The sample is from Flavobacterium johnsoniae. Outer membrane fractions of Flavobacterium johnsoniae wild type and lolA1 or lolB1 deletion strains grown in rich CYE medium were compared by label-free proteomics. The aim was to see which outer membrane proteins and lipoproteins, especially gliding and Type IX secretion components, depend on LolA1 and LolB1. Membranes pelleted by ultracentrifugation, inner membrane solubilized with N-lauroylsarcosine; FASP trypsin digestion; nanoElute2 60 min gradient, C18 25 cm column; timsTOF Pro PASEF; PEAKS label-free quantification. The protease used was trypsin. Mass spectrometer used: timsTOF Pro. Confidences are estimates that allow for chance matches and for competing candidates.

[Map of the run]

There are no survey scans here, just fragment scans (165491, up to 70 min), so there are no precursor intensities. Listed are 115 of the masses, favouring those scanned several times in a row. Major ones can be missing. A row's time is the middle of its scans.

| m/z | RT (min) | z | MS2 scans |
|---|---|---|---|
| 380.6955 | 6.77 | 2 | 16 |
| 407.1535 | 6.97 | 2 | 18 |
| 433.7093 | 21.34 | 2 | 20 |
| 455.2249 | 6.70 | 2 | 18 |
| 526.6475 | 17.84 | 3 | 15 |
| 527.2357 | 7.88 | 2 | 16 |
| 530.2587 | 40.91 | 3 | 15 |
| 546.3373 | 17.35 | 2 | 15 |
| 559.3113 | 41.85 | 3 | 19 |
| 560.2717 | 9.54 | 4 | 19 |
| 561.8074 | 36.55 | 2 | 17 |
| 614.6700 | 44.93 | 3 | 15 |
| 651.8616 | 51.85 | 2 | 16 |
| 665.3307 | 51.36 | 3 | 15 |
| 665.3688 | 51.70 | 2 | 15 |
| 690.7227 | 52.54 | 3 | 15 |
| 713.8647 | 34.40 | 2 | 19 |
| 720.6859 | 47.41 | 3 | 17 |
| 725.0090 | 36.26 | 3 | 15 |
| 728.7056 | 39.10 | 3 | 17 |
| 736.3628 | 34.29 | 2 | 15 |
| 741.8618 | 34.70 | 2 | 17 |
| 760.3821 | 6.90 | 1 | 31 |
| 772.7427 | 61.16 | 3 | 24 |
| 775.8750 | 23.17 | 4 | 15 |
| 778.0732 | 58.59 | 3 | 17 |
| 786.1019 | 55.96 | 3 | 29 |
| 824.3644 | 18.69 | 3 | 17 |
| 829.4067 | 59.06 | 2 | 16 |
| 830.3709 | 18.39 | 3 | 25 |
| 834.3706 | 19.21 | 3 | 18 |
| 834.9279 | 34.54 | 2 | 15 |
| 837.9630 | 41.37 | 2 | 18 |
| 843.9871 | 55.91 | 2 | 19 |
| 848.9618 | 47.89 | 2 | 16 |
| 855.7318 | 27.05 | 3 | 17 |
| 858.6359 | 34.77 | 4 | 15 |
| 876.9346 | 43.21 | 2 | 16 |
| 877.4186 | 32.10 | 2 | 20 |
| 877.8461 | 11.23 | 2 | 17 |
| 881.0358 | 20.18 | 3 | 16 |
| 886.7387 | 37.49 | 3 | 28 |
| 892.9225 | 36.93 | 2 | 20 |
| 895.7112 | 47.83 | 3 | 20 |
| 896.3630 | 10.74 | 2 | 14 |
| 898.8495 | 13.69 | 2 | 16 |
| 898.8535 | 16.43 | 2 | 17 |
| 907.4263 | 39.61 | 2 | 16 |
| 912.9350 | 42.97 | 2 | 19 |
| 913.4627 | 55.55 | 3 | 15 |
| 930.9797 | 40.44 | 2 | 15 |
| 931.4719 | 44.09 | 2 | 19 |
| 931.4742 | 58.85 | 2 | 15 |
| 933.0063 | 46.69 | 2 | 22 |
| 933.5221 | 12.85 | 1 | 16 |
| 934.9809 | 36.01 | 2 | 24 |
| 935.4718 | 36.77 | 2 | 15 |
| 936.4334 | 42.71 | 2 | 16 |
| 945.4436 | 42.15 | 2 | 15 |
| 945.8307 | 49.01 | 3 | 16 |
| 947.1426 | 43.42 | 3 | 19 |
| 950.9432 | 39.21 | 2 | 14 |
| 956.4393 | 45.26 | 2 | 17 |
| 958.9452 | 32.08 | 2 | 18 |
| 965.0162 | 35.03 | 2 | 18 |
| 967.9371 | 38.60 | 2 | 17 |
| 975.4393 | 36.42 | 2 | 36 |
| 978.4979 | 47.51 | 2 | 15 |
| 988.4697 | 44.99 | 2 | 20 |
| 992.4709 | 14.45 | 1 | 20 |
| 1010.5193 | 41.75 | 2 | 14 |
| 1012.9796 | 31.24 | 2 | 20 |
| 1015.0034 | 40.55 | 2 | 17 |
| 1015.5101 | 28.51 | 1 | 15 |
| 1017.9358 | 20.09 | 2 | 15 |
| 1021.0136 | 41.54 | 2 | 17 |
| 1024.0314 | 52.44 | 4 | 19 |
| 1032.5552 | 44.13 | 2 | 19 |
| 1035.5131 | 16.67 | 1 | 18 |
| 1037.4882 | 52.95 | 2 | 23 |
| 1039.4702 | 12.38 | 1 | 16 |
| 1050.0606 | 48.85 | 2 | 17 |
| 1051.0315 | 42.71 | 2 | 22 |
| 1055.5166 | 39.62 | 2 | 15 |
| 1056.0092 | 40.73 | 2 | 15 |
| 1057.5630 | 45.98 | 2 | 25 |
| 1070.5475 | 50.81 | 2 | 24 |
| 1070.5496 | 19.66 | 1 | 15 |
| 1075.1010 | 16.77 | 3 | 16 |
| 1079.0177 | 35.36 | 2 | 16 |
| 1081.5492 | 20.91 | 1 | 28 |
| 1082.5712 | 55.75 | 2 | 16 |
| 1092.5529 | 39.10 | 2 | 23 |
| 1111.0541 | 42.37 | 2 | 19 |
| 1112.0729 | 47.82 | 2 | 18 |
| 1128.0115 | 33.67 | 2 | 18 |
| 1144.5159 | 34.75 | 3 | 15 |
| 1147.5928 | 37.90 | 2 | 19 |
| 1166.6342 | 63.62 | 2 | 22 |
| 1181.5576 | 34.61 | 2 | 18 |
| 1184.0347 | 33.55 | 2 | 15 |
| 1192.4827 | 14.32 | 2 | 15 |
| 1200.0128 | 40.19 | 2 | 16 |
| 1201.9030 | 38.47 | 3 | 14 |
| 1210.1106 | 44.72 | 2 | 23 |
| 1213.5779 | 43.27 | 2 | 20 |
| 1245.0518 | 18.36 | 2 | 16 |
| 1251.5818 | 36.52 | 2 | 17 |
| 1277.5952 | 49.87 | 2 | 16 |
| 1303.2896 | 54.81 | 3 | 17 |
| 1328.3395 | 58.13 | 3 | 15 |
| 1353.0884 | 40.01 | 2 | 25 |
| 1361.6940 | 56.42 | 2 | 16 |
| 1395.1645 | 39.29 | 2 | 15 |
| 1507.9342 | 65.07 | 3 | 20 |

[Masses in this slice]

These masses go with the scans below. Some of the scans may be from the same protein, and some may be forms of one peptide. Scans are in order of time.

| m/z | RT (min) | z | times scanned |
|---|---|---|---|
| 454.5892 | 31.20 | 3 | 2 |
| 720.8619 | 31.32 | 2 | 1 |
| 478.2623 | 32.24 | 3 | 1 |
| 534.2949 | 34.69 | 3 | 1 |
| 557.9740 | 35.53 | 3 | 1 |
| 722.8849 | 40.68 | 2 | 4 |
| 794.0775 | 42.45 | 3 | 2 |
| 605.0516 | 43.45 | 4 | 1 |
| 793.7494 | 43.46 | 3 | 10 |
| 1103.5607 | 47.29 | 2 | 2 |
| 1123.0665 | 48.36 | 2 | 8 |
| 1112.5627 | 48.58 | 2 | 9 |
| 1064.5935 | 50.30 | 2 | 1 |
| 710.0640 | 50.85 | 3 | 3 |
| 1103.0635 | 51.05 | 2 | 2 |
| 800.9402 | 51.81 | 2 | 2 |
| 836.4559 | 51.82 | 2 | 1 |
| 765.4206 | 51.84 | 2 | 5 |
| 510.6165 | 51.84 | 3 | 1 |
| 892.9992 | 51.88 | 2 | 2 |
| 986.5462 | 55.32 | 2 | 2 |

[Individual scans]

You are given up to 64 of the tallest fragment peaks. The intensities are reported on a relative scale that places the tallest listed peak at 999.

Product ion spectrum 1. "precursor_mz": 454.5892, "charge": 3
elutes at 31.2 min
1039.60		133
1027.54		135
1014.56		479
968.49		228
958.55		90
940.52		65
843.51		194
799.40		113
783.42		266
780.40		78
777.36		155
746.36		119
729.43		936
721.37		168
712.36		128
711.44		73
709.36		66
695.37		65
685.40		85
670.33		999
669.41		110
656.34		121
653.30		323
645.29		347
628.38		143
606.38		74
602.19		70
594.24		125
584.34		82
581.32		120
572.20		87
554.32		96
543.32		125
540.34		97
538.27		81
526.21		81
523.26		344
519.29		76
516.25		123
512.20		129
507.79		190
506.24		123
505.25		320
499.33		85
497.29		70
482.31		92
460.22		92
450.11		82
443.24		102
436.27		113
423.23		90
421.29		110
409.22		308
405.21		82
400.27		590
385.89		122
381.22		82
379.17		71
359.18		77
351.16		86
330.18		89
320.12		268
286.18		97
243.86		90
Shortlist:
- VTFGDITEVPKR - almost certain, 99%
Protein: RagB/SusD domain protein (Fjoh_0404, A5FMX2)
Annotation:
1039.60		133 "?"
1027.54		135 "?"
1014.56		479 "y9"
968.49		228 "?"
958.55		90 "?"
940.52		65 "y8-17"
843.51		194 "?"
799.40		113 "?"
783.42		266 "?"
780.40		78 "?"
777.36		155 "?"
746.36		119 "?"
729.43		936 "y6"
721.37		168 "?"
712.36		128 "?"
711.44		73 "?"
709.36		66 "?"
695.37		65 "?"
685.40		85 "?"
670.33		999 "?"
669.41		110 "?"
656.34		121 "?"
653.30		323 "?"
645.29		347 "?"
628.38		143 "y5"
606.38		74 "?"
602.19		70 "?"
594.24		125 "?"
584.34		82 "?"
581.32		120 "y10^2"
572.20		87 "?"
554.32		96 "?"
543.32		125 "?"
540.34		97 "?"
538.27		81 "?"
526.21		81 "?"
523.26		344 "?"
519.29		76 "?"
516.25		123 "?"
512.20		129 "?"
507.79		190 "y9^2"
506.24		123 "?"
505.25		320 "?"
499.33		85 "y4"
497.29		70 "?"
482.31		92 "y4-17"
460.22		92 "?"
450.11		82 "?"
443.24		102 "?"
436.27		113 "?"
423.23		90 "?"
421.29		110 "?"
409.22		308 "?"
405.21		82 "b4"
400.27		590 "y3"
385.89		122 "?"
381.22		82 "?"
379.17		71 "?"
359.18		77 "?"
351.16		86 "?"
330.18		89 "b3-18"
320.12		268 "int FGD"
286.18		97 "y2-17"
243.86		90 "?"

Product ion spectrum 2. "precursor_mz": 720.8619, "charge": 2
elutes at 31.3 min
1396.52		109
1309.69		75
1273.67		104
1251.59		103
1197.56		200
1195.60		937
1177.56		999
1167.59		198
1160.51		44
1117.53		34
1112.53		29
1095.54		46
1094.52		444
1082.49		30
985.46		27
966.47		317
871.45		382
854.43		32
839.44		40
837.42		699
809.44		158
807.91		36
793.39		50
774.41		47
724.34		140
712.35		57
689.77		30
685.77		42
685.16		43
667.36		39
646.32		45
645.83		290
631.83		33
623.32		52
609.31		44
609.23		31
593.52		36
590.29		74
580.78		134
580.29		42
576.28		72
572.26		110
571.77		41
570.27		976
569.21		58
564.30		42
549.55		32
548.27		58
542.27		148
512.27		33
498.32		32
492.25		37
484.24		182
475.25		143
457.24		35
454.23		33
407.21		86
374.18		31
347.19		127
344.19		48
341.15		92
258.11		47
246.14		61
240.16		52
Shortlist:
- RYSYPGIEQTLN - almost certain, 99%
Protein: RagB/SusD domain protein (Fjoh_0404, A5FMX2)
Annotation:
1396.52		109 "?"
1309.69		75 "?"
1273.67		104 "?"
1251.59		103 "?"
1197.56		200 "?"
1195.60		937 "?"
1177.56		999 "b10-18"
1167.59		198 "?"
1160.51		44 "?"
1117.53		34 "?"
1112.53		29 "?"
1095.54		46 "?"
1094.52		444 "b9"
1082.49		30 "?"
985.46		27 "?"
966.47		317 "b8"
871.45		382 "y8"
854.43		32 "y8-17"
839.44		40 "?"
837.42		699 "b7"
809.44		158 "?"
807.91		36 "?"
793.39		50 "?"
774.41		47 "y7"
724.34		140 "b6"
712.35		57 "precursor-17^2"
689.77		30 "?"
685.77		42 "?"
685.16		43 "?"
667.36		39 "?"
646.32		45 "b11-17^2"
645.83		290 "b11-18^2"
631.83		33 "?"
623.32		52 "?"
609.31		44 "?"
609.23		31 "?"
593.52		36 "?"
590.29		74 "?"
580.78		134 "?"
580.29		42 "?"
576.28		72 "?"
572.26		110 "?"
571.77		41 "?"
570.27		976 "b4"
569.21		58 "?"
564.30		42 "?"
549.55		32 "?"
548.27		58 "?"
542.27		148 "a4"
512.27		33 "?"
498.32		32 "?"
492.25		37 "?"
484.24		182 "?"
475.25		143 "y4"
457.24		35 "y4-18"
454.23		33 "?"
407.21		86 "b3"
374.18		31 "?"
347.19		127 "y3"
344.19		48 "?"
341.15		92 "?"
258.11		47 "?"
246.14		61 "?"
240.16		52 "?"

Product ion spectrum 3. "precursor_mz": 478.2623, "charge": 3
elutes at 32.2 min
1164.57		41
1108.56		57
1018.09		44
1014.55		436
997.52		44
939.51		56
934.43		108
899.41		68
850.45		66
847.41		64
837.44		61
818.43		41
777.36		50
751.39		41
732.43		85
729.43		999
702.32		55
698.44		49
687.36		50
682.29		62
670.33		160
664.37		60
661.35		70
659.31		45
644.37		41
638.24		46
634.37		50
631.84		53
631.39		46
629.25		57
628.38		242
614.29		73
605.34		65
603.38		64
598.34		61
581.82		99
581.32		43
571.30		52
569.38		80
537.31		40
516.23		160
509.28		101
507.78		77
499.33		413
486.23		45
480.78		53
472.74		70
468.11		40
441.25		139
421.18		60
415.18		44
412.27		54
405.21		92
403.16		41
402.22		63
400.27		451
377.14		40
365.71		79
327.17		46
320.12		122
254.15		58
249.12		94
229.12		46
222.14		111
Relative to scan 1, the neutral mass is about 71.02 Da heavier. Recurring here: scan 1's y3, y4, y5, y6, y9, y9^2 and y10^2.
Shortlist:
- AVTFGDITEVPKR - almost certain, 99%
Protein: RagB/SusD domain protein (Fjoh_0404, A5FMX2)
Annotation:
1164.57		41 "?"
1108.56		57 "?"
1018.09		44 "?"
1014.55		436 "y9"
997.52		44 "y9-17"
939.51		56 "y8-18"
934.43		108 "?"
899.41		68 "?"
850.45		66 "?"
847.41		64 "?"
837.44		61 "?"
818.43		41 "?"
777.36		50 "?"
751.39		41 "?"
732.43		85 "?"
729.43		999 "y6"
702.32		55 "?"
698.44		49 "?"
687.36		50 "?"
682.29		62 "?"
670.33		160 "?"
664.37		60 "?"
661.35		70 "?"
659.31		45 "?"
644.37		41 "?"
638.24		46 "?"
634.37		50 "?"
631.84		53 "y11^2"
631.39		46 "?"
629.25		57 "?"
628.38		242 "y5"
614.29		73 "?"
605.34		65 "?"
603.38		64 "?"
598.34		61 "?"
581.82		99 "?"
581.32		43 "y10^2"
571.30		52 "?"
569.38		80 "?"
537.31		40 "?"
516.23		160 "?"
509.28		101 "?"
507.78		77 "y9^2"
499.33		413 "y4"
486.23		45 "?"
480.78		53 "?"
472.74		70 "?"
468.11		40 "?"
441.25		139 "?"
421.18		60 "?"
415.18		44 "?"
412.27		54 "?"
405.21		92 "int VTFG"
403.16		41 "?"
402.22		63 "?"
400.27		451 "y3"
377.14		40 "?"
365.71		79 "?"
327.17		46 "?"
320.12		122 "int FGD"
254.15		58 "b3-18"
249.12		94 "int TF"
229.12		46 "int DI"
222.14		111 "?"

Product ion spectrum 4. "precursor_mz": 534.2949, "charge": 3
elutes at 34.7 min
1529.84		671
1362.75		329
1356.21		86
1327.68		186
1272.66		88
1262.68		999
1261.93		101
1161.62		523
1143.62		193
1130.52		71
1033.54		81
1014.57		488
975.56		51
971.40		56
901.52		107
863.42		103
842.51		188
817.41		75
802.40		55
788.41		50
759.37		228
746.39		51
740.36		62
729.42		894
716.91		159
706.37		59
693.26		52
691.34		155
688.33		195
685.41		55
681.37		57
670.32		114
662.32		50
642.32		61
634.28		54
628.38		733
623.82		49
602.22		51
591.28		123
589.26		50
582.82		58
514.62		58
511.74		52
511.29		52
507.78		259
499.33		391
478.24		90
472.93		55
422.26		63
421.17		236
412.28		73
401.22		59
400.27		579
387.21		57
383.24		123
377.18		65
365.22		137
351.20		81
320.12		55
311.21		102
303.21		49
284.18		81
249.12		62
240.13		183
Compared with scan 3, the neutral mass is about 168.10 Da heavier. Recurring here: scan 3's y3, y4, y5, y6, y9 and y9^2.
Shortlist:
- APAVTFGDITEVPKR - almost certain, 99%
Protein: RagB/SusD domain protein (Fjoh_0404, A5FMX2)
Annotation:
1529.84		671 "y14"
1362.75		329 "?"
1356.21		86 "?"
1327.68		186 "?"
1272.66		88 "?"
1262.68		999 "y11"
1261.93		101 "?"
1161.62		523 "y10"
1143.62		193 "y10-18"
1130.52		71 "?"
1033.54		81 "?"
1014.57		488 "y9"
975.56		51 "?"
971.40		56 "?"
901.52		107 "?"
863.42		103 "?"
842.51		188 "y7"
817.41		75 "?"
802.40		55 "?"
788.41		50 "?"
759.37		228 "b8"
746.39		51 "?"
740.36		62 "?"
729.42		894 "y6"
716.91		159 "y13^2"
706.37		59 "?"
693.26		52 "?"
691.34		155 "?"
688.33		195 "?"
685.41		55 "?"
681.37		57 "y12^2"
670.32		114 "?"
662.32		50 "?"
642.32		61 "?"
634.28		54 "?"
628.38		733 "y5"
623.82		49 "?"
602.22		51 "?"
591.28		123 "?"
589.26		50 "?"
582.82		58 "?"
514.62		58 "?"
511.74		52 "?"
511.29		52 "?"
507.78		259 "y9^2"
499.33		391 "y4"
478.24		90 "?"
472.93		55 "?"
422.26		63 "?"
421.17		236 "int TFGD"
412.28		73 "?"
401.22		59 "?"
400.27		579 "y3"
387.21		57 "?"
383.24		123 "y3-17"
377.18		65 "?"
365.22		137 "y6^2"
351.20		81 "?"
320.12		55 "int FGD"
311.21		102 "?"
303.21		49 "y2"
284.18		81 "?"
249.12		62 "int TF"
240.13		183 "b3"

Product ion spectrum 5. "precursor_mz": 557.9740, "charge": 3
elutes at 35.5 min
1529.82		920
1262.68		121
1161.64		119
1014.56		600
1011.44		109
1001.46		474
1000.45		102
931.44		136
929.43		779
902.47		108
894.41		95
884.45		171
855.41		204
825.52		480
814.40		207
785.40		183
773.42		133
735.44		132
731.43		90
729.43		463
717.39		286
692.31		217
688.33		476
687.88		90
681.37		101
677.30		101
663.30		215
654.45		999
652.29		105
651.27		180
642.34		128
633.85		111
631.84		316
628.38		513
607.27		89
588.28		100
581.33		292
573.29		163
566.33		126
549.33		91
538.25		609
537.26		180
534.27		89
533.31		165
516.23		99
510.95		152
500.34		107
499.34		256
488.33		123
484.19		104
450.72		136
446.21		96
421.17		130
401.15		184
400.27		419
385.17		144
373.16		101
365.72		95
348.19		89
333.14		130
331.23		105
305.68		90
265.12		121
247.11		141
Compared with scan 4, this peptide measures about 71.04 Da heavier. Recurring here: scan 4's y4, y5, y6, y9, y10, y11, y12^2 and y14.
Shortlist:
- AAPAVTFGDITEVPKR - almost certain, 99%
Protein: RagB/SusD domain protein (Fjoh_0404, A5FMX2)
Annotation:
1529.82		920 "y14"
1262.68		121 "y11"
1161.64		119 "y10"
1014.56		600 "y9"
1011.44		109 "?"
1001.46		474 "?"
1000.45		102 "?"
931.44		136 "?"
929.43		779 "?"
902.47		108 "?"
894.41		95 "?"
884.45		171 "?"
855.41		204 "?"
825.52		480 "?"
814.40		207 "?"
785.40		183 "?"
773.42		133 "?"
735.44		132 "?"
731.43		90 "?"
729.43		463 "y6"
717.39		286 "?"
692.31		217 "?"
688.33		476 "?"
687.88		90 "?"
681.37		101 "y12^2"
677.30		101 "?"
663.30		215 "?"
654.45		999 "?"
652.29		105 "?"
651.27		180 "?"
642.34		128 "?"
633.85		111 "?"
631.84		316 "y11^2"
628.38		513 "y5"
607.27		89 "?"
588.28		100 "?"
581.33		292 "y10^2"
573.29		163 "?"
566.33		126 "?"
549.33		91 "?"
538.25		609 "?"
537.26		180 "?"
534.27		89 "?"
533.31		165 "?"
516.23		99 "?"
510.95		152 "?"
500.34		107 "?"
499.34		256 "y4"
488.33		123 "?"
484.19		104 "?"
450.72		136 "?"
446.21		96 "?"
421.17		130 "int TFGD"
401.15		184 "?"
400.27		419 "y3"
385.17		144 "?"
373.16		101 "?"
365.72		95 "?"
348.19		89 "int VTF"
333.14		130 "?"
331.23		105 "?"
305.68		90 "y5-18^2"
265.12		121 "?"
247.11		141 "?"

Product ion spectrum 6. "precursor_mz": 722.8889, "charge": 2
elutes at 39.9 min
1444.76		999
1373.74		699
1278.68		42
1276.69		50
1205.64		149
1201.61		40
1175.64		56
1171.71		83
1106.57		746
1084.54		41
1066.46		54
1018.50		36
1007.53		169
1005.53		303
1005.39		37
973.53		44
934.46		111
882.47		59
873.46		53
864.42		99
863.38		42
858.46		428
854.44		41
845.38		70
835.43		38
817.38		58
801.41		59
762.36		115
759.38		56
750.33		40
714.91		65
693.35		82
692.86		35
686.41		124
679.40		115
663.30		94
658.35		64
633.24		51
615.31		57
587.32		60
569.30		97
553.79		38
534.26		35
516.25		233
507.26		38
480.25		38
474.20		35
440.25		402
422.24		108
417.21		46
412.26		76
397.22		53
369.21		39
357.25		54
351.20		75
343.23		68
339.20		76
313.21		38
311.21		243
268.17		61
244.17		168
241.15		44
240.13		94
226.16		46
Compared with scan 4, this peptide measures about 156.10 Da lighter. The peaks in common include that scan's b3. Shifted by that mass: that scan's y3 to 244.17 (y2 here), y4 to 343.23 (y3 here), y7 to 686.41 (y6 here), y9 to 858.46 (y8 here), y10 to 1005.53 (y9 here).
Shortlist:
- APAVTFGDITEVPK - almost certain, 99%
Protein: RagB/SusD domain protein (Fjoh_0404, A5FMX2)
Annotation:
1444.76		999 "precursor"
1373.74		699 "y13"
1278.68		42 "?"
1276.69		50 "y12"
1205.64		149 "y11"
1201.61		40 "b12"
1175.64		56 "?"
1171.71		83 "?"
1106.57		746 "y10"
1084.54		41 "b11-18"
1066.46		54 "?"
1018.50		36 "?"
1007.53		169 "?"
1005.53		303 "y9"
1005.39		37 "?"
973.53		44 "?"
934.46		111 "?"
882.47		59 "?"
873.46		53 "?"
864.42		99 "?"
863.38		42 "?"
858.46		428 "y8"
854.44		41 "b9-18"
845.38		70 "?"
835.43		38 "?"
817.38		58 "?"
801.41		59 "?"
762.36		115 "?"
759.38		56 "?"
750.33		40 "?"
714.91		65 "?"
693.35		82 "?"
692.86		35 "?"
686.41		124 "y6"
679.40		115 "?"
663.30		94 "?"
658.35		64 "?"
633.24		51 "?"
615.31		57 "?"
587.32		60 "b6"
569.30		97 "b6-18"
553.79		38 "y10^2"
534.26		35 "?"
516.25		233 "?"
507.26		38 "?"
480.25		38 "?"
474.20		35 "?"
440.25		402 "b5"
422.24		108 "b5-18"
417.21		46 "?"
412.26		76 "?"
397.22		53 "?"
369.21		39 "?"
357.25		54 "?"
351.20		75 "?"
343.23		68 "y3"
339.20		76 "b4"
313.21		38 "?"
311.21		243 "a4"
268.17		61 "int PAV"
244.17		168 "y2"
241.15		44 "?"
240.13		94 "b3"
226.16		46 "?"

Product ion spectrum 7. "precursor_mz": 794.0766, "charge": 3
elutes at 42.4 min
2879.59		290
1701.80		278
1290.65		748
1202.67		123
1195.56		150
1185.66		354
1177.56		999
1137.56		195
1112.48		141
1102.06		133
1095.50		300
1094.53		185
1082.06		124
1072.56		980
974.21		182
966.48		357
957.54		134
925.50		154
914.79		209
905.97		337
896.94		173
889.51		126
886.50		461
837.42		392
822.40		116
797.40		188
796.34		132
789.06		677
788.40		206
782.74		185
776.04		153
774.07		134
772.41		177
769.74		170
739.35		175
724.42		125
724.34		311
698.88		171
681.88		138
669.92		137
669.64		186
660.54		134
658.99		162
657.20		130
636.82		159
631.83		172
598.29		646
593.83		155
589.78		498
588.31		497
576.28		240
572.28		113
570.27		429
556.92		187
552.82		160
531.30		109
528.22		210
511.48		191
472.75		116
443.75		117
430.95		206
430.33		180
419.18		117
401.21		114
Against scan 2, this peptide measures about 939.50 Da heavier. Shared peaks include that scan's b4, b6, b7, b8 and b9.
Shortlist:
- RYSYPGIEQTLN[Deamidated]AANLEAAVAK - almost certain, 99%
Protein: RagB/SusD domain protein (Fjoh_0404, A5FMX2)
Annotation:
2879.59		290 "?"
1701.80		278 "?"
1290.65		748 "b11-18"
1202.67		123 "?"
1195.56		150 "b10"
1185.66		354 "y12"
1177.56		999 "b10-18"
1137.56		195 "?"
1112.48		141 "?"
1102.06		133 "?"
1095.50		300 "?"
1094.53		185 "b9"
1082.06		124 "b20^2"
1072.56		980 "y11"
974.21		182 "?"
966.48		357 "b8"
957.54		134 "y10"
925.50		154 "?"
914.79		209 "?"
905.97		337 "y18^2"
896.94		173 "b16^2"
889.51		126 "?"
886.50		461 "y9"
837.42		392 "b7"
822.40		116 "?"
797.40		188 "?"
796.34		132 "?"
789.06		677 "?"
788.40		206 "precursor-17^3"
782.74		185 "?"
776.04		153 "?"
774.07		134 "?"
772.41		177 "y15^2"
769.74		170 "?"
739.35		175 "b13-17^2"
724.42		125 "?"
724.34		311 "b6"
698.88		171 "y14-18^2"
681.88		138 "?"
669.92		137 "?"
669.64		186 "?"
660.54		134 "?"
658.99		162 "?"
657.20		130 "?"
636.82		159 "?"
631.83		172 "?"
598.29		646 "b10^2"
593.83		155 "?"
589.78		498 "b10-17^2"
588.31		497 "?"
576.28		240 "?"
572.28		113 "?"
570.27		429 "b4"
556.92		187 "?"
552.82		160 "?"
531.30		109 "?"
528.22		210 "?"
511.48		191 "?"
472.75		116 "?"
443.75		117 "y9^2"
430.95		206 "?"
430.33		180 "?"
419.18		117 "?"
401.21		114 "int TLN[Deamidated]A"

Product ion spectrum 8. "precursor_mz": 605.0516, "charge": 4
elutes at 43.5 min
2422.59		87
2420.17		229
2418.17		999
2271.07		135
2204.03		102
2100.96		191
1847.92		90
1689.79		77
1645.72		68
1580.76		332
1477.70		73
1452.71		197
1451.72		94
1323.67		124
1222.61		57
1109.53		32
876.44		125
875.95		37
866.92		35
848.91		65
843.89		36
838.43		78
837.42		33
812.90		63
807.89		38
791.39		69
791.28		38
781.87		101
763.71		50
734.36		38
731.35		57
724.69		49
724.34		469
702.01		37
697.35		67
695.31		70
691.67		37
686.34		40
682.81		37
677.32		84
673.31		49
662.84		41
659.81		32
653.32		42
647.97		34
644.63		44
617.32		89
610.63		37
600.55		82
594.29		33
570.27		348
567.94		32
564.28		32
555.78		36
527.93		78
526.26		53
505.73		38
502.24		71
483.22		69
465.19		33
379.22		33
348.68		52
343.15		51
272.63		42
Shortlist:
- RYSYPGIEQTLNAANLEAAVAK with a calcium ion in place of two protons (+37.947 Da); the site is not settled - about even, 40%
Protein: RagB/SusD domain protein (Fjoh_0404, A5FMX2), if the peptide is right
Annotation:
2422.59		87 "?"
2420.17		229 "?"
2418.17		999 "?"
2271.07		135 "b21"
2204.03		102 "?"
2100.96		191 "b19"
1847.92		90 "y18"
1689.79		77 "?"
1645.72		68 "?"
1580.76		332 "y15"
1477.70		73 "?"
1452.71		197 "?"
1451.72		94 "y14"
1323.67		124 "y13"
1222.61		57 "y12"
1109.53		32 "y11"
876.44		125 "?"
875.95		37 "?"
866.92		35 "?"
848.91		65 "?"
843.89		36 "?"
838.43		78 "?"
837.42		33 "b7"
812.90		63 "?"
807.89		38 "?"
791.39		69 "?"
791.28		38 "?"
781.87		101 "y15-18^2"
763.71		50 "?"
734.36		38 "?"
731.35		57 "?"
724.69		49 "?"
724.34		469 "b6"
702.01		37 "?"
697.35		67 "?"
695.31		70 "?"
691.67		37 "?"
686.34		40 "?"
682.81		37 "?"
677.32		84 "?"
673.31		49 "?"
662.84		41 "?"
659.81		32 "?"
653.32		42 "?"
647.97		34 "?"
644.63		44 "?"
617.32		89 "?"
610.63		37 "?"
600.55		82 "precursor-18^4"
594.29		33 "?"
570.27		348 "b4"
567.94		32 "?"
564.28		32 "?"
555.78		36 "?"
527.93		78 "?"
526.26		53 "?"
505.73		38 "?"
502.24		71 "?"
483.22		69 "?"
465.19		33 "?"
379.22		33 "?"
348.68		52 "?"
343.15		51 "?"
272.63		42 "?"

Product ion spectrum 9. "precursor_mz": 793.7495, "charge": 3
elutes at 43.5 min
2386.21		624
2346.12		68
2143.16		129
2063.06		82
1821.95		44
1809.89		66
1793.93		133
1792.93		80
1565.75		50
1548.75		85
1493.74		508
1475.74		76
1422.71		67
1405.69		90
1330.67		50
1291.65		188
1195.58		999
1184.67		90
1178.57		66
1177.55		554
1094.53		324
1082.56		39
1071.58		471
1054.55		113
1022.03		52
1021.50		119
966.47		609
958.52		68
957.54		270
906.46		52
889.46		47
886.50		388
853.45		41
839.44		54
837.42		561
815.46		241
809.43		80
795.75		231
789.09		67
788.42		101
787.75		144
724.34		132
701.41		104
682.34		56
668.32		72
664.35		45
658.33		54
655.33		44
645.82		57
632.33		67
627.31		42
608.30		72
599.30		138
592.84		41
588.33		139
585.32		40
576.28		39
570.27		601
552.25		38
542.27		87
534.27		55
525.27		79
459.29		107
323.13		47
Relative to scan 7, the neutral mass is about 0.98 Da lighter. Recurring here: that scan's b4, b6, b7, b8, b9, b10, y9 and y10. Shifted by that mass: that scan's y11 to 1071.58, y12 to 1184.67.
Shortlist:
- RYSYPGIEQTLNAANLEAAVAK - almost certain, 99%
Protein: RagB/SusD domain protein (Fjoh_0404, A5FMX2)
Annotation:
2386.21		624 "?"
2346.12		68 "?"
2143.16		129 "?"
2063.06		82 "?"
1821.95		44 "?"
1809.89		66 "?"
1793.93		133 "y18-17 iso1"
1792.93		80 "y18-17"
1565.75		50 "?"
1548.75		85 "?"
1493.74		508 "b13"
1475.74		76 "b13-18"
1422.71		67 "b12"
1405.69		90 "b12-17"
1330.67		50 "?"
1291.65		188 "b11-17"
1195.58		999 "b10"
1184.67		90 "y12"
1178.57		66 "?"
1177.55		554 "b10-18"
1094.53		324 "b9"
1082.56		39 "?"
1071.58		471 "y11"
1054.55		113 "y11-17"
1022.03		52 "y20-17^2"
1021.50		119 "?"
966.47		609 "b8"
958.52		68 "?"
957.54		270 "y10"
906.46		52 "?"
889.46		47 "?"
886.50		388 "y9"
853.45		41 "?"
839.44		54 "?"
837.42		561 "b7"
815.46		241 "y8"
809.43		80 "a7"
795.75		231 "?"
789.09		67 "?"
788.42		101 "?"
787.75		144 "precursor-18^3"
724.34		132 "b6"
701.41		104 "y7"
682.34		56 "?"
668.32		72 "?"
664.35		45 "?"
658.33		54 "?"
655.33		44 "?"
645.82		57 "b11-18^2"
632.33		67 "?"
627.31		42 "?"
608.30		72 "?"
599.30		138 "?"
592.84		41 "y12^2"
588.33		139 "y6"
585.32		40 "?"
576.28		39 "?"
570.27		601 "b4"
552.25		38 "b4-18"
542.27		87 "a4"
534.27		55 "?"
525.27		79 "?"
459.29		107 "y5"
323.13		47 "?"

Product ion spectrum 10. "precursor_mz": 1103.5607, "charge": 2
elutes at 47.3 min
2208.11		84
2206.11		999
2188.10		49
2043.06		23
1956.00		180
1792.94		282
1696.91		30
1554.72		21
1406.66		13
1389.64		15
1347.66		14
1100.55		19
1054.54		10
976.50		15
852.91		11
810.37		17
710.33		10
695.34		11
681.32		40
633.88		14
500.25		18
Shortlist:
- YSYPGIEQTLN[Ammonia-loss]AANLEAAVAK - less likely, 15%
- YSYPGIEQTLNAAN[Ammonia-loss]LEAAVAK - less likely, 15%
Same sequence; the site is what is uncertain.
Protein: RagB/SusD domain protein (Fjoh_0404, A5FMX2), if the peptide is right
Annotation, taking the likeliest candidate:
2208.11		84 "?"
2206.11		999 "precursor"
2188.10		49 "?"
2043.06		23 "y20"
1956.00		180 "y19"
1792.94		282 "y18"
1696.91		30 "?"
1554.72		21 "?"
1406.66		13 "?"
1389.64		15 "?"
1347.66		14 "?"
1100.55		19 "?"
1054.54		10 "y11"
976.50		15 "?"
852.91		11 "?"
810.37		17 "b7"
710.33		10 "?"
695.34		11 "?"
681.32		40 "b6"
633.88		14 "?"
500.25		18 "?"

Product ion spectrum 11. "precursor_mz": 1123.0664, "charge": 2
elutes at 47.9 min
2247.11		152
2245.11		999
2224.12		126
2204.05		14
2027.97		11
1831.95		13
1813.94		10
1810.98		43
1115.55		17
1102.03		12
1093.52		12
Shortlist:
- YSYPGIEQTLNAANLEAAVAK and a sodium ion in place of a proton (+21.982 Da), position not fixed by the fragments - about even, 40%
Protein: RagB/SusD domain protein (Fjoh_0404, A5FMX2), if the peptide is right
Annotation:
2247.11		152 "?"
2245.11		999 "precursor"
2224.12		126 "?"
2204.05		14 "?"
2027.97		11 "b19"
1831.95		13 "y18"
1813.94		10 "y18-18"
1810.98		43 "?"
1115.55		17 "?"
1102.03		12 "?"
1093.52		12 "?"

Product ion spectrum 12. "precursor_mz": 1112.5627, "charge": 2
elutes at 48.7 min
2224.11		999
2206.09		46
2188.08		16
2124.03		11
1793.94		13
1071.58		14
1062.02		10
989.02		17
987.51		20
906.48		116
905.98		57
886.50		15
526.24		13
Shortlist:
- YSYPGIEQ[Deamidated]TLNAANLEAAVAK - about even, 45%
Protein: RagB/SusD domain protein (Fjoh_0404, A5FMX2), if the peptide is right
Annotation:
2224.11		999 "precursor"
2206.09		46 "?"
2188.08		16 "?"
2124.03		11 "?"
1793.94		13 "y18-17"
1071.58		14 "y11"
1062.02		10 "?"
989.02		17 "?"
987.51		20 "y19^2"
906.48		116 "y18^2 iso1"
905.98		57 "y18^2"
886.50		15 "y9"
526.24		13 "?"

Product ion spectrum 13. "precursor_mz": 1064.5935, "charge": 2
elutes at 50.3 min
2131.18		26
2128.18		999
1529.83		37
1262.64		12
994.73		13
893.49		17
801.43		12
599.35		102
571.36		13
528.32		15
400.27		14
Shortlist:
- FPVLAAPAVTFGDITEVPKR - about even, 60%
Protein: RagB/SusD domain protein (Fjoh_0404, A5FMX2), if the peptide is right
Annotation:
2131.18		26 "?"
2128.18		999 "precursor"
1529.83		37 "y14"
1262.64		12 "?"
994.73		13 "?"
893.49		17 "?"
801.43		12 "?"
599.35		102 "b6"
571.36		13 "a6"
528.32		15 "b5"
400.27		14 "y3"

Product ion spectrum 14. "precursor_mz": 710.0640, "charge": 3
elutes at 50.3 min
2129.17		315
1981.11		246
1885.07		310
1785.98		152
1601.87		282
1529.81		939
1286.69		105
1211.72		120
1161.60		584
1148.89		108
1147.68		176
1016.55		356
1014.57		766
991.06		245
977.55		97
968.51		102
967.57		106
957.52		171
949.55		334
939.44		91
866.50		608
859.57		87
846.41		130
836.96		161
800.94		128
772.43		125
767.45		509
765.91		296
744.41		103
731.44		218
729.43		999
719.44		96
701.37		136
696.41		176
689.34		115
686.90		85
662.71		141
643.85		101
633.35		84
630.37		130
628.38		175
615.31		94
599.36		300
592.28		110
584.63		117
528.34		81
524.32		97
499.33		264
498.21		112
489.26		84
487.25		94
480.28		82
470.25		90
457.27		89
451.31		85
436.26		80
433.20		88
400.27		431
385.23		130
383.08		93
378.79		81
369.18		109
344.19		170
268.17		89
Relative to scan 5, this peptide measures about 456.27 Da heavier. The peaks in common include that scan's y3, y4, y5, y6, y9 and y14.
Shortlist:
- FPVLAAPAVTFGDITEVPKR - almost certain, 99%
Protein: RagB/SusD domain protein (Fjoh_0404, A5FMX2)
Annotation:
2129.17		315 "?"
1981.11		246 "y19"
1885.07		310 "?"
1785.98		152 "?"
1601.87		282 "?"
1529.81		939 "y14"
1286.69		105 "b13"
1211.72		120 "?"
1161.60		584 "y10"
1148.89		108 "?"
1147.68		176 "?"
1016.55		356 "?"
1014.57		766 "y9"
991.06		245 "y19^2"
977.55		97 "b19^2"
968.51		102 "?"
967.57		106 "b10"
957.52		171 "y8"
949.55		334 "b10-18"
939.44		91 "?"
866.50		608 "b9"
859.57		87 "?"
846.41		130 "?"
836.96		161 "?"
800.94		128 "y15^2"
772.43		125 "?"
767.45		509 "b8"
765.91		296 "?"
744.41		103 "?"
731.44		218 "?"
729.43		999 "y6"
719.44		96 "?"
701.37		136 "?"
696.41		176 "b7"
689.34		115 "?"
686.90		85 "?"
662.71		141 "?"
643.85		101 "?"
633.35		84 "?"
630.37		130 "?"
628.38		175 "y5"
615.31		94 "?"
599.36		300 "b6"
592.28		110 "?"
584.63		117 "?"
528.34		81 "?"
524.32		97 "?"
499.33		264 "y4"
498.21		112 "?"
489.26		84 "?"
487.25		94 "?"
480.28		82 "?"
470.25		90 "?"
457.27		89 "b4"
451.31		85 "?"
436.26		80 "?"
433.20		88 "?"
400.27		431 "y3"
385.23		130 "?"
383.08		93 "?"
378.79		81 "?"
369.18		109 "?"
344.19		170 "b3"
268.17		89 "int PAV"

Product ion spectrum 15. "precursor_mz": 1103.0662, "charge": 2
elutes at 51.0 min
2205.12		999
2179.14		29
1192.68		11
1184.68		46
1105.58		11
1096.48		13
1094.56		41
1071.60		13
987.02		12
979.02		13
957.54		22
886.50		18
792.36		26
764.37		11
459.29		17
Shortlist:
- YS[Dehydrated]YPGIEQTLNAANLEAAVAK - less likely, 35%
Protein: RagB/SusD domain protein (Fjoh_0404, A5FMX2), if the peptide is right
Annotation:
2205.12		999 "precursor"
2179.14		29 "?"
1192.68		11 "?"
1184.68		46 "y12"
1105.58		11 "?"
1096.48		13 "?"
1094.56		41 "precursor-17^2"
1071.60		13 "y11"
987.02		12 "y19^2"
979.02		13 "?"
957.54		22 "y10"
886.50		18 "y9"
792.36		26 "b7"
764.37		11 "?"
459.29		17 "y5"

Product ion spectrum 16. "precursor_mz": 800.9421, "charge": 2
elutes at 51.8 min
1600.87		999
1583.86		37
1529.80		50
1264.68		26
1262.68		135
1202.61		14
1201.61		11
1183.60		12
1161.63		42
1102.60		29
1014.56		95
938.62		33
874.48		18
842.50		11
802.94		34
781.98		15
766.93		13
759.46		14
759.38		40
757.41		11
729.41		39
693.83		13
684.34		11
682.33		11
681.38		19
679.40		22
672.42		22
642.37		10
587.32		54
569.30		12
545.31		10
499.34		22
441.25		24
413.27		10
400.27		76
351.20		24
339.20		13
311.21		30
The same neutral mass as scan 4, at another charge, but 17 min later. Shared peaks include scan 4's y3, y4, y6, y7, y9, y10, y11 and y12^2.
Shortlist:
- APAVTFGDITEVPKR - almost certain, 99%
Protein: RagB/SusD domain protein (Fjoh_0404, A5FMX2)
Annotation:
1600.87		999 "precursor"
1583.86		37 "?"
1529.80		50 "?"
1264.68		26 "?"
1262.68		135 "y11"
1202.61		14 "b12 iso1"
1201.61		11 "b12"
1183.60		12 "b12-18"
1161.63		42 "y10"
1102.60		29 "?"
1014.56		95 "y9"
938.62		33 "?"
874.48		18 "?"
842.50		11 "y7"
802.94		34 "?"
781.98		15 "?"
766.93		13 "?"
759.46		14 "?"
759.38		40 "b8"
757.41		11 "?"
729.41		39 "y6"
693.83		13 "?"
684.34		11 "?"
682.33		11 "?"
681.38		19 "y12^2"
679.40		22 "?"
672.42		22 "?"
642.37		10 "?"
587.32		54 "b6"
569.30		12 "b6-18"
545.31		10 "?"
499.34		22 "y4"
441.25		24 "?"
413.27		10 "?"
400.27		76 "y3"
351.20		24 "?"
339.20		13 "b4"
311.21		30 "a4"

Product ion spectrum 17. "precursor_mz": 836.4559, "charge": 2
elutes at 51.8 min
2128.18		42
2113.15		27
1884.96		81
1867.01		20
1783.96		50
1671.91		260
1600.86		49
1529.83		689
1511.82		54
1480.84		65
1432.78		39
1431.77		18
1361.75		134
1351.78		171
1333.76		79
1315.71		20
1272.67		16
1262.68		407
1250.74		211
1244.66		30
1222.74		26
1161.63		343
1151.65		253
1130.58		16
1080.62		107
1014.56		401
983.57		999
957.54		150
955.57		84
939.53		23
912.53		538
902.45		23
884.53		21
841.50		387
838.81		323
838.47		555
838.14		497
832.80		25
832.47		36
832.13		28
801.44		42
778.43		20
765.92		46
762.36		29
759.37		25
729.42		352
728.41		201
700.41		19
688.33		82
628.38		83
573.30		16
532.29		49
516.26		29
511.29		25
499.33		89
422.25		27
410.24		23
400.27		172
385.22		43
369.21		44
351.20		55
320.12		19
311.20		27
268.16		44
Same neutral mass as scan 5, at another charge, but 16 min later. Recurring here: scan 5's y3, y4, y5, y6, y9, y10, y11 and y14.
Shortlist:
- AAPAVTFGDITEVPKR - almost certain, 99%
Protein: RagB/SusD domain protein (Fjoh_0404, A5FMX2)
Annotation:
2128.18		42 "?"
2113.15		27 "?"
1884.96		81 "?"
1867.01		20 "?"
1783.96		50 "?"
1671.91		260 "precursor"
1600.86		49 "y15"
1529.83		689 "y14"
1511.82		54 "y14-18"
1480.84		65 "?"
1432.78		39 "y13"
1431.77		18 "?"
1361.75		134 "y12"
1351.78		171 "?"
1333.76		79 "?"
1315.71		20 "?"
1272.67		16 "?"
1262.68		407 "y11"
1250.74		211 "?"
1244.66		30 "y11-18"
1222.74		26 "?"
1161.63		343 "y10"
1151.65		253 "?"
1130.58		16 "?"
1080.62		107 "?"
1014.56		401 "y9"
983.57		999 "?"
957.54		150 "y8"
955.57		84 "?"
939.53		23 "y8-18"
912.53		538 "?"
902.45		23 "?"
884.53		21 "?"
841.50		387 "?"
838.81		323 "?"
838.47		555 "?"
838.14		497 "?"
832.80		25 "?"
832.47		36 "?"
832.13		28 "?"
801.44		42 "?"
778.43		20 "?"
765.92		46 "?"
762.36		29 "?"
759.37		25 "?"
729.42		352 "y6"
728.41		201 "?"
700.41		19 "?"
688.33		82 "?"
628.38		83 "y5"
573.30		16 "int PAVTFG"
532.29		49 "?"
516.26		29 "?"
511.29		25 "b6"
499.33		89 "y4"
422.25		27 "?"
410.24		23 "b5"
400.27		172 "y3"
385.22		43 "?"
369.21		44 "int PAVT"
351.20		55 "?"
320.12		19 "?"
311.20		27 "?"
268.16		44 "?"

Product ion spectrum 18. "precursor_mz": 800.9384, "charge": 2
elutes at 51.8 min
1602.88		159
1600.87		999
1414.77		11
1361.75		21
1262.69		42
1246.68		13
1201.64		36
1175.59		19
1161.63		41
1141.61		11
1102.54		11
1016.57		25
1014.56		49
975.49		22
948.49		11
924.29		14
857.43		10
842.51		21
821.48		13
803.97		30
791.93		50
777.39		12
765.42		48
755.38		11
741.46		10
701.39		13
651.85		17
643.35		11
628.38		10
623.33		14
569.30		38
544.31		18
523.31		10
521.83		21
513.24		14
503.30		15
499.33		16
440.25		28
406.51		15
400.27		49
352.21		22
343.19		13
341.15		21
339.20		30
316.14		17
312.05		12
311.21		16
Same neutral mass as scan 4, in a different charge state, but 17 min later. The peaks in common include scan 4's y3, y4, y5, y7, y9, y10 and y11.
Shortlist:
- APAVTFGDITEVPKR - almost certain, 99%
Protein: RagB/SusD domain protein (Fjoh_0404, A5FMX2)
Annotation:
1602.88		159 "?"
1600.87		999 "precursor"
1414.77		11 "y13-18"
1361.75		21 "y12"
1262.69		42 "y11"
1246.68		13 "?"
1201.64		36 "?"
1175.59		19 "?"
1161.63		41 "y10"
1141.61		11 "?"
1102.54		11 "b11"
1016.57		25 "?"
1014.56		49 "y9"
975.49		22 "?"
948.49		11 "?"
924.29		14 "?"
857.43		10 "?"
842.51		21 "y7"
821.48		13 "?"
803.97		30 "?"
791.93		50 "precursor-18^2"
777.39		12 "?"
765.42		48 "y14^2"
755.38		11 "?"
741.46		10 "?"
701.39		13 "?"
651.85		17 "?"
643.35		11 "?"
628.38		10 "y5"
623.33		14 "y11-17^2"
569.30		38 "b6-18"
544.31		18 "?"
523.31		10 "?"
521.83		21 "?"
513.24		14 "?"
503.30		15 "?"
499.33		16 "y4"
440.25		28 "b5"
406.51		15 "?"
400.27		49 "y3"
352.21		22 "?"
343.19		13 "?"
341.15		21 "?"
339.20		30 "b4"
316.14		17 "?"
312.05		12 "?"
311.21		16 "a4"

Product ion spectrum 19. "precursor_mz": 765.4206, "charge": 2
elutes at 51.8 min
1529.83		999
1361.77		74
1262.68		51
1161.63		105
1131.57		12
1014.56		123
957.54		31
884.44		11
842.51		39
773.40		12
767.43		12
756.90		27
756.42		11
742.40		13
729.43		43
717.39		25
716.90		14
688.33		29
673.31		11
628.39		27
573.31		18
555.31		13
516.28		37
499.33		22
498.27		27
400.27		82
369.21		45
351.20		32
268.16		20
Against scan 18, the neutral mass is about 71.04 Da lighter. Shared peaks include scan 18's y3, y4, y5, y7, y9, y10, y11 and y12. Moved by the same mass: that scan's b4 to 268.16 (b3 here), b5 to 369.21 (b4 here).
Shortlist:
- PAVTFGDITEVPKR - almost certain, 99%
Protein: RagB/SusD domain protein (Fjoh_0404, A5FMX2)
Annotation:
1529.83		999 "precursor"
1361.77		74 "y12"
1262.68		51 "y11"
1161.63		105 "y10"
1131.57		12 "?"
1014.56		123 "y9"
957.54		31 "y8"
884.44		11 "b9-18"
842.51		39 "y7"
773.40		12 "?"
767.43		12 "?"
756.90		27 "precursor-17^2"
756.42		11 "precursor-18^2"
742.40		13 "?"
729.43		43 "y6"
717.39		25 "?"
716.90		14 "y13^2"
688.33		29 "b7"
673.31		11 "?"
628.39		27 "y5"
573.31		18 "b6"
555.31		13 "?"
516.28		37 "b5"
499.33		22 "y4"
498.27		27 "b5-18"
400.27		82 "y3"
369.21		45 "b4"
351.20		32 "b4-18"
268.16		20 "b3"

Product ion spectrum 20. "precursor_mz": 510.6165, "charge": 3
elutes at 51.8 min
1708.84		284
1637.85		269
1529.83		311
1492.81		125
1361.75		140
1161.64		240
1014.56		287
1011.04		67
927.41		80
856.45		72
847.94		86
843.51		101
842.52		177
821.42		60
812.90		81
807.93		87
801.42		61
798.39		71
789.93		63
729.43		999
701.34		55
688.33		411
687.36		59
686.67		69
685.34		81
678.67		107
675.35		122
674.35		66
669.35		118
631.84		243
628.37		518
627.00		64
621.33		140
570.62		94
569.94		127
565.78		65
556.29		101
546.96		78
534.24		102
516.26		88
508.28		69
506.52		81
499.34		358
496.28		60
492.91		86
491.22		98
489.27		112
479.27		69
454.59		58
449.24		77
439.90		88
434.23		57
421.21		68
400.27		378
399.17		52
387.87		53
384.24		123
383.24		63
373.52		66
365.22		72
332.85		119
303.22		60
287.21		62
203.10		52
The same neutral mass as scan 19, at another charge and at about the same time. Recurring here: that scan's y3, y4, y5, y6, y7, y9, y10 and y12.
Shortlist:
- PAVTFGDITEVPKR - almost certain, 99%
Protein: RagB/SusD domain protein (Fjoh_0404, A5FMX2)
Annotation:
1708.84		284 "?"
1637.85		269 "?"
1529.83		311 "?"
1492.81		125 "?"
1361.75		140 "y12"
1161.64		240 "y10"
1014.56		287 "y9"
1011.04		67 "?"
927.41		80 "?"
856.45		72 "?"
847.94		86 "?"
843.51		101 "?"
842.52		177 "y7"
821.42		60 "?"
812.90		81 "?"
807.93		87 "?"
801.42		61 "b8"
798.39		71 "?"
789.93		63 "?"
729.43		999 "y6"
701.34		55 "?"
688.33		411 "b7"
687.36		59 "?"
686.67		69 "?"
685.34		81 "?"
678.67		107 "?"
675.35		122 "?"
674.35		66 "?"
669.35		118 "b13-18^2"
631.84		243 "y11^2"
628.37		518 "y5"
627.00		64 "?"
621.33		140 "?"
570.62		94 "?"
569.94		127 "?"
565.78		65 "?"
556.29		101 "?"
546.96		78 "?"
534.24		102 "?"
516.26		88 "?"
508.28		69 "?"
506.52		81 "?"
499.34		358 "y4"
496.28		60 "?"
492.91		86 "?"
491.22		98 "?"
489.27		112 "?"
479.27		69 "y8^2"
454.59		58 "y12^3"
449.24		77 "?"
439.90		88 "?"
434.23		57 "?"
421.21		68 "?"
400.27		378 "y3"
399.17		52 "?"
387.87		53 "?"
384.24		123 "?"
383.24		63 "y3-17"
373.52		66 "?"
365.22		72 "y6^2"
332.85		119 "?"
303.22		60 "y2"
287.21		62 "?"
203.10		52 "?"

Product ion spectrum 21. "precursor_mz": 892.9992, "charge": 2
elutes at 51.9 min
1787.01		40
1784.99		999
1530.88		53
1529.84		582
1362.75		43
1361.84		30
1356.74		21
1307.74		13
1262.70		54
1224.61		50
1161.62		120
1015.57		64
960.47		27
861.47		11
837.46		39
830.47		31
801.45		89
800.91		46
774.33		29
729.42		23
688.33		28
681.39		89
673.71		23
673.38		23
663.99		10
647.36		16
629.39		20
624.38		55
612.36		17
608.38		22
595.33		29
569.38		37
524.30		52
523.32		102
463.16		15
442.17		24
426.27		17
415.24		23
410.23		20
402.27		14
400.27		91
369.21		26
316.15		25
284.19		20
Compared with scan 5, this peptide measures about 113.08 Da heavier. Shared peaks include scan 5's y3, y6, y10, y11 and y14.
Shortlist:
- LAAPAVTFGDITEVPKR - more likely than not, 70%
Protein: RagB/SusD domain protein (Fjoh_0404, A5FMX2), if the peptide is right
Annotation:
1787.01		40 "?"
1784.99		999 "?"
1530.88		53 "?"
1529.84		582 "y14"
1362.75		43 "?"
1361.84		30 "?"
1356.74		21 "?"
1307.74		13 "?"
1262.70		54 "y11"
1224.61		50 "?"
1161.62		120 "y10"
1015.57		64 "?"
960.47		27 "?"
861.47		11 "?"
837.46		39 "?"
830.47		31 "?"
801.45		89 "?"
800.91		46 "?"
774.33		29 "?"
729.42		23 "y6"
688.33		28 "?"
681.39		89 "y12^2"
673.71		23 "?"
673.38		23 "?"
663.99		10 "?"
647.36		16 "?"
629.39		20 "?"
624.38		55 "b7"
612.36		17 "?"
608.38		22 "?"
595.33		29 "?"
569.38		37 "?"
524.30		52 "?"
523.32		102 "b6"
463.16		15 "?"
442.17		24 "?"
426.27		17 "?"
415.24		23 "?"
410.23		20 "?"
402.27		14 "?"
400.27		91 "y3"
369.21		26 "?"
316.15		25 "?"
284.19		20 "?"

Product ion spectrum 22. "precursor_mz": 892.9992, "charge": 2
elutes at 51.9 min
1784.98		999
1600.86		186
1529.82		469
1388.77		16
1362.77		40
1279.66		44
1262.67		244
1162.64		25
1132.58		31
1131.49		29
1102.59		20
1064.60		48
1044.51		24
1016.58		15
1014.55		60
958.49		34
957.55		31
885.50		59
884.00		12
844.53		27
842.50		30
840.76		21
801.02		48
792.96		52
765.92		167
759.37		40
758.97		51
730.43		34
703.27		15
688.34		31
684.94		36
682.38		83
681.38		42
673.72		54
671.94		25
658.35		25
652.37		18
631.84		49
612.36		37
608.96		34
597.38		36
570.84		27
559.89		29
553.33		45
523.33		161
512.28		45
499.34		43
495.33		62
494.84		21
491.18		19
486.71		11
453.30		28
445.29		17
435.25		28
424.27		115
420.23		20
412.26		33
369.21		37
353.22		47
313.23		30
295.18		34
Relative to scan 5, the neutral mass is about 113.08 Da heavier. The peaks in common include scan 5's y4, y9, y11, y11^2, y12^2 and y14. Shifted by that mass: scan 5's y6 to 842.50 (y7 here).
Shortlist:
- LAAPAVTFGDITEVPKR - almost certain, 99%
Protein: RagB/SusD domain protein (Fjoh_0404, A5FMX2)
Annotation:
1784.98		999 "precursor"
1600.86		186 "y15"
1529.82		469 "y14"
1388.77		16 "?"
1362.77		40 "?"
1279.66		44 "?"
1262.67		244 "y11"
1162.64		25 "?"
1132.58		31 "?"
1131.49		29 "?"
1102.59		20 "?"
1064.60		48 "?"
1044.51		24 "?"
1016.58		15 "?"
1014.55		60 "y9"
958.49		34 "?"
957.55		31 "y8"
885.50		59 "?"
884.00		12 "precursor-18^2"
844.53		27 "?"
842.50		30 "y7"
840.76		21 "?"
801.02		48 "?"
792.96		52 "?"
765.92		167 "?"
759.37		40 "?"
758.97		51 "?"
730.43		34 "?"
703.27		15 "?"
688.34		31 "?"
684.94		36 "?"
682.38		83 "?"
681.38		42 "y12^2"
673.72		54 "?"
671.94		25 "?"
658.35		25 "?"
652.37		18 "?"
631.84		49 "y11^2"
612.36		37 "?"
608.96		34 "?"
597.38		36 "?"
570.84		27 "?"
559.89		29 "?"
553.33		45 "?"
523.33		161 "b6"
512.28		45 "?"
499.34		43 "y4"
495.33		62 "?"
494.84		21 "?"
491.18		19 "?"
486.71		11 "?"
453.30		28 "?"
445.29		17 "?"
435.25		28 "?"
424.27		115 "?"
420.23		20 "?"
412.26		33 "?"
369.21		37 "int PAVT"
353.22		47 "b4"
313.23		30 "?"
295.18		34 "?"

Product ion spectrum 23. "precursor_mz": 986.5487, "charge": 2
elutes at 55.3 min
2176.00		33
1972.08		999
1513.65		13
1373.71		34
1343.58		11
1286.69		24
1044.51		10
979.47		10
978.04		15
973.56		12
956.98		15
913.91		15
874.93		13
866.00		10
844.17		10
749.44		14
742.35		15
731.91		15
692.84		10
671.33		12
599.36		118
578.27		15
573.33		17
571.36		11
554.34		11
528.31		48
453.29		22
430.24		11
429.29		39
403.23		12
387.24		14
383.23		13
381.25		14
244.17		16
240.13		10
Compared with scan 14, the neutral mass is about 156.09 Da lighter. The peaks in common include that scan's b6 and b13. Moved by the same mass: that scan's y6 to 573.33 (y5 here), y14 to 1373.71 (y13 here).
Shortlist:
- FPVLAAPAVTFGDITEVPK - about even, 60%
Protein: RagB/SusD domain protein (Fjoh_0404, A5FMX2), if the peptide is right
Annotation:
2176.00		33 "?"
1972.08		999 "precursor"
1513.65		13 "?"
1373.71		34 "y13"
1343.58		11 "?"
1286.69		24 "b13"
1044.51		10 "?"
979.47		10 "?"
978.04		15 "precursor-17^2"
973.56		12 "?"
956.98		15 "?"
913.91		15 "?"
874.93		13 "?"
866.00		10 "?"
844.17		10 "?"
749.44		14 "b8-18"
742.35		15 "?"
731.91		15 "?"
692.84		10 "?"
671.33		12 "?"
599.36		118 "b6"
578.27		15 "?"
573.33		17 "y5"
571.36		11 "a6"
554.34		11 "?"
528.31		48 "b5"
453.29		22 "?"
430.24		11 "?"
429.29		39 "?"
403.23		12 "?"
387.24		14 "?"
383.23		13 "?"
381.25		14 "?"
244.17		16 "y2"
240.13		10 "?"

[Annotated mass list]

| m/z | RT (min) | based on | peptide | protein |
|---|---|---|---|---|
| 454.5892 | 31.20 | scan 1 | VTFGDITEVPKR | RagB/SusD domain protein (A5FMX2) |
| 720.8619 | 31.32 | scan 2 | RYSYPGIEQTLN | RagB/SusD domain protein (A5FMX2) |
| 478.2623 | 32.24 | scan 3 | AVTFGDITEVPKR | RagB/SusD domain protein (A5FMX2) |
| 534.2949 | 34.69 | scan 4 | APAVTFGDITEVPKR | RagB/SusD domain protein (A5FMX2) |
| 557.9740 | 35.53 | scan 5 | AAPAVTFGDITEVPKR | RagB/SusD domain protein (A5FMX2) |
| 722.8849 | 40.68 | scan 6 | APAVTFGDITEVPK | RagB/SusD domain protein (A5FMX2) |
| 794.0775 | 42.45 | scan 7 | RYSYPGIEQTLN[Deamidated]AANLEAAVAK | RagB/SusD domain protein (A5FMX2) |
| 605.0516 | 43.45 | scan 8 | RYSYPGIEQTLNAANLEAAVAK, carrying a calcium ion in place of two protons (+37.947 Da) at an undetermined site (only a guess) | RagB/SusD domain protein (A5FMX2), if the peptide is right |
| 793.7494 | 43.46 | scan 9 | RYSYPGIEQTLNAANLEAAVAK | RagB/SusD domain protein (A5FMX2) |
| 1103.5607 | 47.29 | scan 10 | YSYPGIEQTLN[Ammonia-loss]AANLEAAVAK (only a guess) | RagB/SusD domain protein (A5FMX2), if the peptide is right |
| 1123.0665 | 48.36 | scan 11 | YSYPGIEQTLNAANLEAAVAK and a sodium ion in place of a proton (+21.982 Da), position not fixed by the fragments (only a guess) | RagB/SusD domain protein (A5FMX2), if the peptide is right |
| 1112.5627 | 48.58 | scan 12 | YSYPGIEQ[Deamidated]TLNAANLEAAVAK (only a guess) | RagB/SusD domain protein (A5FMX2), if the peptide is right |
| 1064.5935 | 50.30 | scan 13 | FPVLAAPAVTFGDITEVPKR (uncertain) | RagB/SusD domain protein (A5FMX2), if the peptide is right |
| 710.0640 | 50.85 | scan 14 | FPVLAAPAVTFGDITEVPKR | RagB/SusD domain protein (A5FMX2) |
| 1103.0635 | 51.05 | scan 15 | YS[Dehydrated]YPGIEQTLNAANLEAAVAK (only a guess) | RagB/SusD domain protein (A5FMX2), if the peptide is right |
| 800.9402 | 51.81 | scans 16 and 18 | APAVTFGDITEVPKR | RagB/SusD domain protein (A5FMX2) |
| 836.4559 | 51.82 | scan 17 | AAPAVTFGDITEVPKR | RagB/SusD domain protein (A5FMX2) |
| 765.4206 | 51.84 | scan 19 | PAVTFGDITEVPKR | RagB/SusD domain protein (A5FMX2) |
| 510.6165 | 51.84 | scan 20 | PAVTFGDITEVPKR | RagB/SusD domain protein (A5FMX2) |
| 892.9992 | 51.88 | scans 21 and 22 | LAAPAVTFGDITEVPKR | RagB/SusD domain protein (A5FMX2) |
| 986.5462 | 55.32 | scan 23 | FPVLAAPAVTFGDITEVPK (uncertain) | RagB/SusD domain protein (A5FMX2), if the peptide is right |

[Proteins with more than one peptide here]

- Scans 1, 2, 3, 4, 5, 6, 7, 9, 14, 16, 17, 18, 19, 20 and 22: 10 peptides of RagB/SusD domain protein (Fjoh_0404, A5FMX2). These scans cover residues 433-473 of its 488 residues. Scans 8, 10, 11, 12, 13, 15, 21 and 23 may belong here too.